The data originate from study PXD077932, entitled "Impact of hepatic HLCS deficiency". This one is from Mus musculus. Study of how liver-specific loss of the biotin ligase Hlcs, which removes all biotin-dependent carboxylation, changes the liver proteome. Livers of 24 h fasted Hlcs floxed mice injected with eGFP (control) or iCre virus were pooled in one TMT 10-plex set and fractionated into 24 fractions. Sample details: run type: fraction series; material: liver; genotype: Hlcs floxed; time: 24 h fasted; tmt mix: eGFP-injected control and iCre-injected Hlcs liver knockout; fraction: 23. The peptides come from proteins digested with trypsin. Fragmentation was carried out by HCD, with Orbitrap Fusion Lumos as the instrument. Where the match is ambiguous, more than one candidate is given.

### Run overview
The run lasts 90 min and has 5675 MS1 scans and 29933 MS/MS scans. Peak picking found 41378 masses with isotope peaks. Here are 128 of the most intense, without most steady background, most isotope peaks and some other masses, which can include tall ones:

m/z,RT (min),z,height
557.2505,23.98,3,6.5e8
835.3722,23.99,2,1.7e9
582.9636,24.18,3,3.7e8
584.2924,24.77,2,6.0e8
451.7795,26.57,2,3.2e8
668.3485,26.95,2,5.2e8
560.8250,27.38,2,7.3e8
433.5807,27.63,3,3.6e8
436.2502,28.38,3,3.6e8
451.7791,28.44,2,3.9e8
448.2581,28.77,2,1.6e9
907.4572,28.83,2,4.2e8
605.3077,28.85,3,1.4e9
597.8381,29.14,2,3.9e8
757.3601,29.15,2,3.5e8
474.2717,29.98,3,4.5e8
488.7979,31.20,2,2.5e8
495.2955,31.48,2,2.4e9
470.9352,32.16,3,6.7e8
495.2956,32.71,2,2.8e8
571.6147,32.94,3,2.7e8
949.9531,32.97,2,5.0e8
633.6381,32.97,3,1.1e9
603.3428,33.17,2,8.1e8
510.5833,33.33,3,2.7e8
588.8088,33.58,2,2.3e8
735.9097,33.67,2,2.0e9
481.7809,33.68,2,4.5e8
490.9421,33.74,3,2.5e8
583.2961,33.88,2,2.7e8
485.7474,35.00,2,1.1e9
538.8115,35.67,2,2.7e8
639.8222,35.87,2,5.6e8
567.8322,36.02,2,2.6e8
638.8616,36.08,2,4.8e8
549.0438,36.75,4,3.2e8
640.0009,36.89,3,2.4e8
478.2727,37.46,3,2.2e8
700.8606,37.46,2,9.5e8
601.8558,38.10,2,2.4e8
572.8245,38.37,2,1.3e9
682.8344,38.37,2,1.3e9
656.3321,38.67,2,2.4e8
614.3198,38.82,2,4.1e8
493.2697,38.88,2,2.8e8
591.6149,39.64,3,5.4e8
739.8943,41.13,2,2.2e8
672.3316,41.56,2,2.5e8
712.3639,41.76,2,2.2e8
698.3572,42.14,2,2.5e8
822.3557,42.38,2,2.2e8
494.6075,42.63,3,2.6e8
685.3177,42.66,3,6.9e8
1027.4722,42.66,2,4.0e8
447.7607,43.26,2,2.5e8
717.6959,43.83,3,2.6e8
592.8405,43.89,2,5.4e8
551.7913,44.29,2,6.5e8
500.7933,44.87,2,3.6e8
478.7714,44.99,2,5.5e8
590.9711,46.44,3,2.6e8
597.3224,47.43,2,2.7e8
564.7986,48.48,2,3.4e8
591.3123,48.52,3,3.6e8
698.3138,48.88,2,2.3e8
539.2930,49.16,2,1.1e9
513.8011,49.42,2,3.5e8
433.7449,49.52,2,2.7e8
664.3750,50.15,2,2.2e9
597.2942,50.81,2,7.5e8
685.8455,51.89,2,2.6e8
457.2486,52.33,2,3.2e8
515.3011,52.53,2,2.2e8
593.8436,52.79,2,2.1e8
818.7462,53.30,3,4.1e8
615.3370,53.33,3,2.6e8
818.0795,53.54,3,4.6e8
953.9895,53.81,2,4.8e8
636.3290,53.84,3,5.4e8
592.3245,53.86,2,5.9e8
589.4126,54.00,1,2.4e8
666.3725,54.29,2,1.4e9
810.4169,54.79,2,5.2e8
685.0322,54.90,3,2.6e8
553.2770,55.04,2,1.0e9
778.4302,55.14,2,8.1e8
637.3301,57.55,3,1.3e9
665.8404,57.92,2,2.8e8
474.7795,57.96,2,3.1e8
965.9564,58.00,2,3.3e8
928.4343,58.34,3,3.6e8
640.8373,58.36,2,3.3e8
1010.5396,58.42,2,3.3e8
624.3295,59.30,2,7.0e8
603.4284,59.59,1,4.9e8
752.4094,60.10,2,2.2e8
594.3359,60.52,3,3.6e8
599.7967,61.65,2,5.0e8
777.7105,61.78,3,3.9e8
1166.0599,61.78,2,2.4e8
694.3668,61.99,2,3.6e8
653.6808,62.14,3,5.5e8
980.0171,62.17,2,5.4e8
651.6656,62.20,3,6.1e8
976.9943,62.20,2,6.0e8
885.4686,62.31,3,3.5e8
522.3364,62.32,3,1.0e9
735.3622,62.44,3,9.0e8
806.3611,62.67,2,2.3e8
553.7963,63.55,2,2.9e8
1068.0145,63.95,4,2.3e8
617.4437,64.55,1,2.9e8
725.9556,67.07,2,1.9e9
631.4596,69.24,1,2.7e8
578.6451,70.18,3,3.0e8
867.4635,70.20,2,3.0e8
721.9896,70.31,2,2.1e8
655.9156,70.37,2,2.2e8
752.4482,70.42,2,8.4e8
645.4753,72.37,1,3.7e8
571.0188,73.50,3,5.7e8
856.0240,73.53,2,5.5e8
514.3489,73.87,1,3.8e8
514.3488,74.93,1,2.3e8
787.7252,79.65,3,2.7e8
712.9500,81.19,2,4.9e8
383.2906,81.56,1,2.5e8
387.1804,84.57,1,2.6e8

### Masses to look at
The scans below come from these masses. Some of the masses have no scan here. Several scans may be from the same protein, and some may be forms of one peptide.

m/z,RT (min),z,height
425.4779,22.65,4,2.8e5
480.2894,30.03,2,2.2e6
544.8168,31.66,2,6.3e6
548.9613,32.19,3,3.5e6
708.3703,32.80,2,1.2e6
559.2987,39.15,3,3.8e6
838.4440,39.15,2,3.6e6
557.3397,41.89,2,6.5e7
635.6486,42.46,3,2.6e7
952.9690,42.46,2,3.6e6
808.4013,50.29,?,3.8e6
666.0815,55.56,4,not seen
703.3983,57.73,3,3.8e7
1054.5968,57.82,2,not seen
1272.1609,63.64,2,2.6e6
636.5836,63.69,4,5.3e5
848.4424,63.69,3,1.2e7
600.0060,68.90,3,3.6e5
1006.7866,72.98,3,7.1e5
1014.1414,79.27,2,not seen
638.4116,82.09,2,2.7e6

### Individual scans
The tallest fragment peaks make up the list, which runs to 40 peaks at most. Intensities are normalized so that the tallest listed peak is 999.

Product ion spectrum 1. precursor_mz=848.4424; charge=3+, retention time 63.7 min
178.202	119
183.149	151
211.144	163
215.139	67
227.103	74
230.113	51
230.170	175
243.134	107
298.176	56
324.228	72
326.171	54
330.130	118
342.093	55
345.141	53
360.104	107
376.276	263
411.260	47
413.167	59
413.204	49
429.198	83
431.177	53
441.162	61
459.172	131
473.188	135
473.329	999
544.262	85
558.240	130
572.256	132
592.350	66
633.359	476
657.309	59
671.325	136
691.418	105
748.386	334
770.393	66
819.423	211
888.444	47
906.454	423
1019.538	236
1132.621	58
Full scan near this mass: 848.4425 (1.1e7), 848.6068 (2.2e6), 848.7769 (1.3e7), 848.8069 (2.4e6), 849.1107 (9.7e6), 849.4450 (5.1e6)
What each peak is: 376.276 [y1], 473.329 [y2], 633.359 [y3], 748.386 [y4], 819.423 [y5], 906.454 [y6], 1019.538 [y7], 1132.621 [y8], 243.134 [b2], 473.188 [b4], 572.256 [b5], 671.325 [b6], 770.393 [b7], 888.444 [y6-18], 215.139 [a2], 544.262 [a5], 183.149 [int. PL-28], 211.144 [int. PL], 230.113 [int. TQ], 298.176 [int. SPL], 324.228 [int. PLI], 330.130 [int. DDV], 342.093 [int. EDD-18], 345.141 [int. TQD], 360.104 [int. EDD], 411.260 [int. SPLI], 413.204 [int. DSPL], 429.198 [int. DDVV], 459.172 [int. EDDV], 230.170 [cleaved tag]
Leading candidate: IEDDVVVTQDSPLILSADC[+57.0215]PK[+229.1629] (0.99)

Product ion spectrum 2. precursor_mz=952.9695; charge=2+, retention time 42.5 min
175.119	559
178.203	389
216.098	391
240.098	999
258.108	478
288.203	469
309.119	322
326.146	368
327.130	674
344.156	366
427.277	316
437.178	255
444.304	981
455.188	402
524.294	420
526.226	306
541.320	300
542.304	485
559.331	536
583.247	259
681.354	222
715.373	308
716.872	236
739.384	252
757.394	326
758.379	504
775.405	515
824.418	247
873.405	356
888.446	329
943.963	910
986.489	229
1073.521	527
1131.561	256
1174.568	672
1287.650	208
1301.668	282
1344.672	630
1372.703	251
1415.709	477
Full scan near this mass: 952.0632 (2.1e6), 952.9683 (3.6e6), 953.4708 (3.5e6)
What each peak is: 175.119 [y1], 288.203 [y2], 444.304 [y3], 559.331 [y4], 775.405 [y6], 681.354 [y12^2+], 716.872 [y13^2+], 824.418 [y15^2+], 888.446 [y16^2+], 258.108 [b2], 427.277 [y3-17], 541.320 [y4-18], 542.304 [y4-17], 757.394 [y6-18], 758.379 [y6-17], 873.405 [y7-17], 986.489 [y8-17], 1073.521 [y9-17], 1174.568 [y10-17], 1287.650 [y11-17], 1344.672 [y12-17], 1415.709 [y13-17], 240.098 [b2-18], 327.130 [b3-18], 455.188 [b4-18], 526.226 [b5-18], 583.247 [b6-18], 943.963 [precursor-18^2+], 216.098 [int. QS], 326.146 [int. QSQ-18], 344.156 [int. QSQ]
Leading candidate: EQSQAGLTSLDTDDRLR (0.99)

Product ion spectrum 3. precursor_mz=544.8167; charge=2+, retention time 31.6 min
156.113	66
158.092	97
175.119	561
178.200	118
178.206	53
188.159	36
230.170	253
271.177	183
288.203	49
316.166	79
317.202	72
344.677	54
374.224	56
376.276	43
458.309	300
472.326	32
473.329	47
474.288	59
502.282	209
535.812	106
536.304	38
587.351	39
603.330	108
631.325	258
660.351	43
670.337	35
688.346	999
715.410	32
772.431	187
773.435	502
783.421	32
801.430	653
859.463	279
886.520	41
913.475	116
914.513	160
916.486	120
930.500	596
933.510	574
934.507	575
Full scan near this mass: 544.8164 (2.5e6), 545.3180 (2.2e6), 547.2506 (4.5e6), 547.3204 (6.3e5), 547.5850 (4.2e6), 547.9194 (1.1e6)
What each peak is: 175.119 [y1], 288.203 [y2], 458.309 [y4], 587.351 [y5], 715.410 [y6], 772.431 [y7], 317.202 [b1], 374.224 [b2], 502.282 [b3], 631.325 [b4], 688.346 [b5], 801.430 [b6], 914.513 [b7], 158.092 [y1-17], 271.177 [y2-17], 670.337 [b5-18], 783.421 [b6-18], 474.288 [a3], 603.330 [a4], 660.351 [a5], 773.435 [a6], 886.520 [a7], 535.812 [precursor-18^2+], 536.304 [precursor-17^2+], 230.170 [cleaved tag]
Leading candidate: [+229.1629]-SGQEGILR (0.99)

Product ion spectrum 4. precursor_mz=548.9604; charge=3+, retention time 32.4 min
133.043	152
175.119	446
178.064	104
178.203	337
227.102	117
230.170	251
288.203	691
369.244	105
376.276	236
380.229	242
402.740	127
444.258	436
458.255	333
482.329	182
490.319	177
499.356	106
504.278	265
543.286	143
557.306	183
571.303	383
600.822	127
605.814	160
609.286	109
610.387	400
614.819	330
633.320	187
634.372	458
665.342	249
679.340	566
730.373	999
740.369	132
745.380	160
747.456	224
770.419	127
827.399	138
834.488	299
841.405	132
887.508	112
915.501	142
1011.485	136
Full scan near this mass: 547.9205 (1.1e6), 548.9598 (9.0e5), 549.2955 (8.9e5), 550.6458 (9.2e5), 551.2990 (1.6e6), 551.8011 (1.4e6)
What each peak is: 175.119 [y1], 288.203 [y2], 504.278 [y4], 633.320 [y5], 730.373 [y6], 499.356 [b2], 915.501 [b5], 458.255 [b5^2+], 571.303 [b7^2+], 614.819 [b8^2+], 679.340 [b9^2+], 841.405 [y7-17], 482.329 [b2-17], 610.387 [b3-17], 770.419 [b4-17], 605.814 [b8-18^2+], 887.508 [a5], 543.286 [precursor-17^3+], 227.102 [int. PE], 133.043 [imm. C(cam)], 230.170 [cleaved tag]
Leading candidate: [+229.1629]-RLQC[+57.0215]QPESELR (0.99)

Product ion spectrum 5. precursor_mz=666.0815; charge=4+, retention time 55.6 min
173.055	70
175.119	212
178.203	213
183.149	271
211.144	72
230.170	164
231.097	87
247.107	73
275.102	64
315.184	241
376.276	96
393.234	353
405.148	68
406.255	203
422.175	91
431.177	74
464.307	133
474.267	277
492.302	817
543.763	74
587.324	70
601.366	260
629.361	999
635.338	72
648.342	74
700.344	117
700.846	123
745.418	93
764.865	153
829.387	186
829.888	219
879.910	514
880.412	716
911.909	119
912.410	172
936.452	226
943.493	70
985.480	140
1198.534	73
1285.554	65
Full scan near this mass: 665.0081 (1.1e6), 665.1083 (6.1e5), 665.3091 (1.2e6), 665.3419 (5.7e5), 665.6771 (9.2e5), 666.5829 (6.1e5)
What each peak is: 175.119 [y1], 474.267 [y4], 911.909 [y15^2+], 393.234 [b1], 492.302 [b2], 629.361 [b3], 315.184 [b3^2+], 635.338 [b9^2+], 879.910 [y15-64^2+], 464.307 [a2], 601.366 [a3], 173.055 [int. DG], 183.149 [int. PL-28], 211.144 [int. PL], 231.097 [int. TE], 431.177 [int. TEEA], 230.170 [cleaved tag], 880.412 [y15-64^2+ M+1], 912.410 [y15^2+ M+1]
Leading candidate: [+229.1629]-YVHPLTEEAIEEM[+15.9949]ERDGLER (0.90)

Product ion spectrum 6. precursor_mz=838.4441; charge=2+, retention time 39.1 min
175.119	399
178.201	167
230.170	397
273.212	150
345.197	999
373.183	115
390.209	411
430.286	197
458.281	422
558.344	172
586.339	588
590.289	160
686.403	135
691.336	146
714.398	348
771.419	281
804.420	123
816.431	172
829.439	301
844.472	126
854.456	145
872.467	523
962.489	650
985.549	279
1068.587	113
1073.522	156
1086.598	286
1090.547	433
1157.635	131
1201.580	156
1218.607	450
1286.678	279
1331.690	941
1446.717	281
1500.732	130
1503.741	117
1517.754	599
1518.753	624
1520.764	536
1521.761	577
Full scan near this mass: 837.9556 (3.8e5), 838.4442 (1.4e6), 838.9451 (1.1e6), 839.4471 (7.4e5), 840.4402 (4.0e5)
What each peak is: 175.119 [y1], 390.209 [y3], 590.289 [y5], 691.336 [y6], 804.420 [y7], 962.489 [y9], 1090.547 [y10], 1218.607 [y11], 1331.690 [y12], 345.197 [b1], 458.281 [b2], 586.339 [b3], 714.398 [b4], 771.419 [b5], 872.467 [b6], 985.549 [b7], 1086.598 [b8], 1157.635 [b9], 1286.678 [b10], 373.183 [y3-17], 1073.522 [y10-17], 1201.580 [y11-17], 854.456 [b6-18], 1068.587 [b8-18], 430.286 [a2], 558.344 [a3], 686.403 [a4], 844.472 [a6], 829.439 [precursor-18^2+], 230.170 [cleaved tag]
Leading candidate: [+229.1629]-DLQQGTLTAESQR (0.99)

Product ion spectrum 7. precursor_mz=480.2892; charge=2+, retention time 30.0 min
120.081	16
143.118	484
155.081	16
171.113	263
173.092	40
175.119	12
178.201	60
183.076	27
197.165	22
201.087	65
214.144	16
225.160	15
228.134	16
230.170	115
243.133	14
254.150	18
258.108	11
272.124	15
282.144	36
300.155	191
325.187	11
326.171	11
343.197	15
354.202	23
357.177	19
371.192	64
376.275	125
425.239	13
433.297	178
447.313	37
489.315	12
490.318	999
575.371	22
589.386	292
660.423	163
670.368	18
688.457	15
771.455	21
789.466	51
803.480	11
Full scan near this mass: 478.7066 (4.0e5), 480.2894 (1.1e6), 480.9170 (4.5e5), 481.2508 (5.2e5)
What each peak is: 376.275 [y1], 433.297 [y2], 490.318 [y3], 589.386 [y4], 660.423 [y5], 789.466 [y6], 171.113 [b2], 300.155 [b3], 371.192 [b4], 771.455 [y6-18], 282.144 [b3-18], 143.118 [a2], 343.197 [a4], 173.092 [int. EA-28], 183.076 [int. EA-18], 201.087 [int. EA], 228.134 [int. AVG], 243.133 [int. IE], 357.177 [int. EAVG], 230.170 [cleaved tag]
Leading candidate: GIEAVGGK[+229.1629] (0.99)

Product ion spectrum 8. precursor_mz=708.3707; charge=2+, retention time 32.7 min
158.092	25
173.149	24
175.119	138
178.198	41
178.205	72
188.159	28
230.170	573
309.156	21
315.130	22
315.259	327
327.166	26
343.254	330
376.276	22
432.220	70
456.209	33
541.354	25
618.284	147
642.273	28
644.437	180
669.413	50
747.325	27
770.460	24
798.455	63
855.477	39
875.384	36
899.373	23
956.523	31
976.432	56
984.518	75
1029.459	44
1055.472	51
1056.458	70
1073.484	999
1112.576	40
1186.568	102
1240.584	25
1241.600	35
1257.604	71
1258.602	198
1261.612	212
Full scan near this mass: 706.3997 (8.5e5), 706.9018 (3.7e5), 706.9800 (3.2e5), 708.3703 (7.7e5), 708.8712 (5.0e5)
What each peak is: 175.119 [y1], 432.220 [y3], 618.284 [y5], 747.325 [y6], 875.384 [y7], 976.432 [y8], 1073.484 [y9], 343.254 [b1], 541.354 [b3], 669.413 [b4], 798.455 [b5], 855.477 [b6], 984.518 [b7], 1112.576 [b8], 158.092 [y1-17], 1055.472 [y9-18], 1056.458 [y9-17], 315.259 [a1], 770.460 [a5], 956.523 [a7], 309.156 [int. PTQ-18], 315.130 [int. QEG], 327.166 [int. PTQ], 456.209 [int. PTQE], 642.273 [int. PTQEGE], 230.170 [cleaved tag]
Leading candidate: [+229.1629]-LPTQEGEQER (0.99)

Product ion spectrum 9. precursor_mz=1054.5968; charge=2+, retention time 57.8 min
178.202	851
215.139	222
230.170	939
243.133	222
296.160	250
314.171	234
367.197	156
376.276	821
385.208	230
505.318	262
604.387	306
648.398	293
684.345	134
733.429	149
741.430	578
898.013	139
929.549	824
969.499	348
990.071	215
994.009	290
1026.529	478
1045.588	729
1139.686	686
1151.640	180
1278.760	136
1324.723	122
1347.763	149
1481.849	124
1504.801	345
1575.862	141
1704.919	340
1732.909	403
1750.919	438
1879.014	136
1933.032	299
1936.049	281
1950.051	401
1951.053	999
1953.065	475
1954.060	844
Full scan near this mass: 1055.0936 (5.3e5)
What each peak is: 376.276 [y1], 505.318 [y2], 604.387 [y3], 733.429 [y4], 929.549 [y6], 1139.686 [y8], 648.398 [y9^2+], 1481.849 [y11], 741.430 [y11^2+], 898.013 [y14^2+], 990.071 [y16^2+], 243.133 [b2], 314.171 [b3], 385.208 [b4], 969.499 [b9], 1504.801 [b14], 1732.909 [b16], 1278.760 [y9-17], 296.160 [b3-18], 367.197 [b4-18], 215.139 [a2], 1704.919 [a16], 1045.588 [precursor-18^2+], 230.170 [cleaved tag]
Leading candidate: EIAALEGERPLPVEVEK[+229.1629] (0.99)

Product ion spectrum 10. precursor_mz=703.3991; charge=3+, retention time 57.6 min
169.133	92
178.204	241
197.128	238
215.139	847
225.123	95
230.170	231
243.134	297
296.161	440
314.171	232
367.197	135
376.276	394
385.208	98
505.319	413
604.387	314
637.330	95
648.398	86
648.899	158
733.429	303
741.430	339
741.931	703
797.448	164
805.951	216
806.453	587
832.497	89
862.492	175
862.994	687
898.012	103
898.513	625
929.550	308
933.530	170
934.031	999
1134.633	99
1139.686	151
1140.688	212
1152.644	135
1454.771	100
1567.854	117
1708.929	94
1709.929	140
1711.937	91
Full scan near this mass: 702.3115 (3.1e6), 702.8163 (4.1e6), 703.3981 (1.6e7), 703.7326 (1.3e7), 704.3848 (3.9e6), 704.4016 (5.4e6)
Same neutral mass as scan 9, at another charge and at about the same time. Shared peaks include scan 9's y2, y3, y4, y6, y8, y9^2+, y11^2+ and y14^2+.
What each peak is: 376.276 [y1], 505.319 [y2], 604.387 [y3], 733.429 [y4], 832.497 [y5], 929.550 [y6], 1139.686 [y8], 648.398 [y9^2+], 741.430 [y11^2+], 805.951 [y12^2+], 862.492 [y13^2+], 898.012 [y14^2+], 933.530 [y15^2+], 243.134 [b2], 314.171 [b3], 385.208 [b4], 225.123 [b2-18], 296.161 [b3-18], 367.197 [b4-18], 215.139 [a2], 169.133 [int. PV-28], 197.128 [int. PV], 230.170 [cleaved tag], 1140.688 [y8 M+1]
Leading candidate: EIAALEGERPLPVEVEK[+229.1629] (0.99)

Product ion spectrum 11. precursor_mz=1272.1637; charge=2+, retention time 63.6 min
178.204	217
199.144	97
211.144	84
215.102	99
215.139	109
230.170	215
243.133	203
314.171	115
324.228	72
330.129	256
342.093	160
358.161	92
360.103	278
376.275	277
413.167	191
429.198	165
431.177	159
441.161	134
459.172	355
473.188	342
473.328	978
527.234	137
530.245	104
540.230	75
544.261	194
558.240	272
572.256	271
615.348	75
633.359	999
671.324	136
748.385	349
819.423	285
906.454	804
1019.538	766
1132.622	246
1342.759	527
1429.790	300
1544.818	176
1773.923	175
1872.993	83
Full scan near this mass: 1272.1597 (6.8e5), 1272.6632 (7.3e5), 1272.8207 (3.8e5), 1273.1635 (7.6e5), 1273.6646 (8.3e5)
The same neutral mass as scan 1, in a different charge state and at about the same time. The peaks in common include that scan's y1, y2, y3, y4, y5, y6, y7 and y8.
What each peak is: 376.275 [y1], 473.328 [y2], 633.359 [y3], 748.385 [y4], 819.423 [y5], 906.454 [y6], 1019.538 [y7], 1132.622 [y8], 1342.759 [y10], 1429.790 [y11], 1544.818 [y12], 1773.923 [y14], 1872.993 [y15], 243.133 [b2], 358.161 [b3], 473.188 [b4], 572.256 [b5], 671.324 [b6], 615.348 [y3-18], 215.139 [a2], 544.261 [a5], 199.144 [int. VV], 211.144 [int. PL], 215.102 [int. DV], 314.171 [int. DVV], 324.228 [int. PLI], 330.129 [int. DDV], 342.093 [int. EDD-18], 360.103 [int. EDD], 429.198 [int. DDVV], 459.172 [int. EDDV], 230.170 [cleaved tag]
Leading candidate: IEDDVVVTQDSPLILSADC[+57.0215]PK[+229.1629] (0.99)

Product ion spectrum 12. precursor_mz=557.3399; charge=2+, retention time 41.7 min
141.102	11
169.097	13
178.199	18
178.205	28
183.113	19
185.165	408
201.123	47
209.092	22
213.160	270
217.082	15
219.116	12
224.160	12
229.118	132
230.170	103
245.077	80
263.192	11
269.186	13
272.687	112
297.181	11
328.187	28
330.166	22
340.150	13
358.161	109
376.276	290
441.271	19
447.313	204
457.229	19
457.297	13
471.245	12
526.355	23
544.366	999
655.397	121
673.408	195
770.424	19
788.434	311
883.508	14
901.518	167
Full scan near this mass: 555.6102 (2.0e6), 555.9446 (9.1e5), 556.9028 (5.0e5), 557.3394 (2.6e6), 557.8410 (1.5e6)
What each peak is: 376.276 [y1], 447.313 [y2], 544.366 [y3], 673.408 [y4], 788.434 [y5], 901.518 [y6], 213.160 [b2], 441.271 [b4], 526.355 [y3-18], 655.397 [y4-18], 770.424 [y5-18], 883.508 [y6-18], 185.165 [a2], 141.102 [int. PA-28], 169.097 [int. PA], 201.123 [int. ID-28], 217.082 [int. DE-28], 229.118 [int. ID], 245.077 [int. DE], 328.187 [int. VID], 340.150 [int. IDE-18], 358.161 [int. IDE], 457.229 [int. VIDE], 230.170 [cleaved tag]
Leading candidate: LVIDEPAK[+229.1629] (0.99)

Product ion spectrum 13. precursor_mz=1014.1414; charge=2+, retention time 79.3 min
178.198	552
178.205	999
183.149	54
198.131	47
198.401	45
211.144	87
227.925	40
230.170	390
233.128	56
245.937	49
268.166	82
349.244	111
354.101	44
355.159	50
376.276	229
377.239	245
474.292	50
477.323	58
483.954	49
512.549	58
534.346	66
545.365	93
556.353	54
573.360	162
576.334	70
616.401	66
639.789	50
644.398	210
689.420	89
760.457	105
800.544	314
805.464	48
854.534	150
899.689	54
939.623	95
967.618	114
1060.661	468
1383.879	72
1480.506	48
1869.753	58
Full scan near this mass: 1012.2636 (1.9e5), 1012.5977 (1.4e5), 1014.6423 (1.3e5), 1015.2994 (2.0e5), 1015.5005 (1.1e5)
What each peak is: 376.276 [y1], 477.323 [y2], 800.544 [y5], 1060.661 [y7], 1383.879 [y10], 377.239 [b1], 474.292 [b2], 573.360 [b3], 644.398 [b4], 854.534 [b6], 967.618 [b7], 349.244 [a1], 545.365 [a3], 616.401 [a4], 939.623 [a7], 183.149 [int. PL-28], 211.144 [int. PL], 268.166 [int. PVA], 230.170 [cleaved tag]
Leading candidate: [+229.1629]-FPVAPLIPYPLITK[+229.1629] (0.99)

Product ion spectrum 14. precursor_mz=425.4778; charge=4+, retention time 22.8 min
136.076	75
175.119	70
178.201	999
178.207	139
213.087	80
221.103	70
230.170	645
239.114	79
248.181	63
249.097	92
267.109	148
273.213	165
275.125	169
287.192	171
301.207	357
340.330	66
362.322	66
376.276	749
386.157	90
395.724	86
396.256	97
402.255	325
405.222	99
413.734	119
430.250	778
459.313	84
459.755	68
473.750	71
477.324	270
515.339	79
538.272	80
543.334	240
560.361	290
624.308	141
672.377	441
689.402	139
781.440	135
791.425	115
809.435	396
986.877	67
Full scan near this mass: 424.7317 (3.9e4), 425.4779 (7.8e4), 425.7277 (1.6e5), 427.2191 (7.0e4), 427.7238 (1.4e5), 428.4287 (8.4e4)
What each peak is: 376.276 [y1], 477.324 [y2], 301.207 [b1], 430.250 [b2], 543.334 [b3], 672.377 [b4], 809.435 [b5], 405.222 [b5^2+], 473.750 [b6^2+], 538.272 [b7^2+], 459.313 [y2-18], 560.361 [y3-64], 689.402 [y4-64], 791.425 [b5-18], 273.213 [a1], 402.255 [a2], 515.339 [a3], 781.440 [a5], 239.114 [int. EH-28], 249.097 [int. EH-18], 267.109 [int. EH], 275.125 [int. HH], 230.170 [cleaved tag]
Leading candidate: [+229.1629]-AEIEHHEM[+15.9949]TK[+229.1629] (0.99)

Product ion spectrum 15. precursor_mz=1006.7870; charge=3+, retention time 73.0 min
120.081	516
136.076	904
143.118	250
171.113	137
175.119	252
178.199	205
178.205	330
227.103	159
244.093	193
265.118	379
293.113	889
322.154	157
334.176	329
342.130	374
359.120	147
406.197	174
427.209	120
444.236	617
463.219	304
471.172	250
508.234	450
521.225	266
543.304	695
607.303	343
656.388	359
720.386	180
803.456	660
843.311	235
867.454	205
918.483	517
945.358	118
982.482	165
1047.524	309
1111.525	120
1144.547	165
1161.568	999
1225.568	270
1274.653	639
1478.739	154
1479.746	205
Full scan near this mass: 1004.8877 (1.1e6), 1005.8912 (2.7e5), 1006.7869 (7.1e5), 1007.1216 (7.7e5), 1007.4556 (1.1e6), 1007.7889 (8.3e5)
What each peak is: 175.119 [y1], 322.154 [y2], 508.234 [y3], 607.303 [y4], 720.386 [y5], 867.454 [y6], 982.482 [y7], 1111.525 [y8], 1225.568 [y9], 171.113 [b2], 334.176 [b3], 463.219 [b4], 444.236 [y3-64], 543.304 [y4-64], 656.388 [y5-64], 803.456 [y6-64], 918.483 [y7-64], 1047.524 [y8-64], 1161.568 [y9-64], 1274.653 [y10-64], 1478.739 [y12-64], 143.118 [a2], 342.130 [int. DPE], 359.120 [int. NED], 406.197 [int. YEL], 471.172 [int. PEDE], 521.225 [int. YELD], 120.081 [imm. F], 136.076 [imm. Y], 1479.746 [y12-64 M+1]
Leading candidate: AVYELDPEDESNNGFINEDFIVWM[+15.9949]R (0.98)

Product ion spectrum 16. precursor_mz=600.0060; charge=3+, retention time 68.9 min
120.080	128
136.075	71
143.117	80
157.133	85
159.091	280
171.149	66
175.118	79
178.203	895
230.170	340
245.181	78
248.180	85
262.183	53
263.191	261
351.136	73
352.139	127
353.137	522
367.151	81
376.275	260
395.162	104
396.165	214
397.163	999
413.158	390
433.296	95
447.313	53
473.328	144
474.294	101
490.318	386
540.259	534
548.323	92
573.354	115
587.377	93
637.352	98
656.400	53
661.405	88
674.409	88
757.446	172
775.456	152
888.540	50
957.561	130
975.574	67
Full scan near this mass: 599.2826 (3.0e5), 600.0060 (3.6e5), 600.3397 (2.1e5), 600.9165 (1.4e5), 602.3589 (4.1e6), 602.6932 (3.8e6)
What each peak is: 376.275 [y1], 433.296 [y2], 490.318 [y3], 637.352 [y4], 474.294 [b2], 587.377 [b3], 674.409 [b4], 775.456 [b5], 888.540 [b6], 975.574 [b7], 573.354 [y4-64], 656.400 [b4-18], 757.446 [b5-18], 957.561 [b7-18], 159.091 [imm. W], 230.170 [cleaved tag]
Leading candidate: [+229.1629]-MILSTISWM[+15.9949]GGK[+229.1629] (0.99)

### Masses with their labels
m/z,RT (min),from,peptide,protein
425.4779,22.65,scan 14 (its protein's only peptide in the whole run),[+229.1629]-AEIEHHEM[+15.9949]TK[+229.1629],Pbrm1 (rests on one peptide)
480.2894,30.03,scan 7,GIEAVGGK[+229.1629],Uqcrc2
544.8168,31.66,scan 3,[+229.1629]-SGQEGILR,Urad
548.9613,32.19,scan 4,[+229.1629]-RLQC[+57.0215]QPESELR,Urad
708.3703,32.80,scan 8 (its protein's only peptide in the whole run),[+229.1629]-LPTQEGEQER,Slc35f6 (rests on one peptide)
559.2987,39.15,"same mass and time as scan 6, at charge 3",[+229.1629]-DLQQGTLTAESQR,Urad
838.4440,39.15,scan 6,[+229.1629]-DLQQGTLTAESQR,Urad
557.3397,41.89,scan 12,LVIDEPAK[+229.1629],Hdgf
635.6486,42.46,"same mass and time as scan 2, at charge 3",EQSQAGLTSLDTDDRLR,Urad
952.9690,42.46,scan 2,EQSQAGLTSLDTDDRLR,Urad
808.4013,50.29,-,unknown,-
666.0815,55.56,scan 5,[+229.1629]-YVHPLTEEAIEEM[+15.9949]ERDGLER,Fech
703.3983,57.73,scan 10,EIAALEGERPLPVEVEK[+229.1629],Hdgf
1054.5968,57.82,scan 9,EIAALEGERPLPVEVEK[+229.1629],Hdgf
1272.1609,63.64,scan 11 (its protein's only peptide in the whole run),IEDDVVVTQDSPLILSADC[+57.0215]PK[+229.1629],Xpnpep3 (rests on one peptide)
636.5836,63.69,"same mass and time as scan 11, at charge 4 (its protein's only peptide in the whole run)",IEDDVVVTQDSPLILSADC[+57.0215]PK[+229.1629],Xpnpep3 (rests on one peptide)
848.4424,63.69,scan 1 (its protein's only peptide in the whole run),IEDDVVVTQDSPLILSADC[+57.0215]PK[+229.1629],Xpnpep3 (rests on one peptide)
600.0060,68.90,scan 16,[+229.1629]-MILSTISWM[+15.9949]GGK[+229.1629],Tmem30a
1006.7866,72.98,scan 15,AVYELDPEDESNNGFINEDFIVWM[+15.9949]R,Tmem30a
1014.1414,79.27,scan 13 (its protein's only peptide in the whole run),[+229.1629]-FPVAPLIPYPLITK[+229.1629],Rbm25 (rests on one peptide)
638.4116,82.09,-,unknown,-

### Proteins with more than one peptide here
- Scans 2, 3, 4 and 6: 4 peptides of 2-oxo-4-hydroxy-4-carboxy-5-ureidoimidazoline decarboxylase (Urad, Q283N4). These scans cover residues 58-65, 74-103 and 138-148 of its 178 residues.
- Scans 9, 10 and 12: 2 peptides of Hepatoma-derived growth factor (Hdgf, P51859). These scans cover residues 139-146 and 181-197 of its 237 residues.
- Scans 15 and 16: 2 peptides of Cell cycle control protein 50A (Tmem30a, Q8VEK0). These scans cover residues 241-265 and 313-324 of its 364 residues.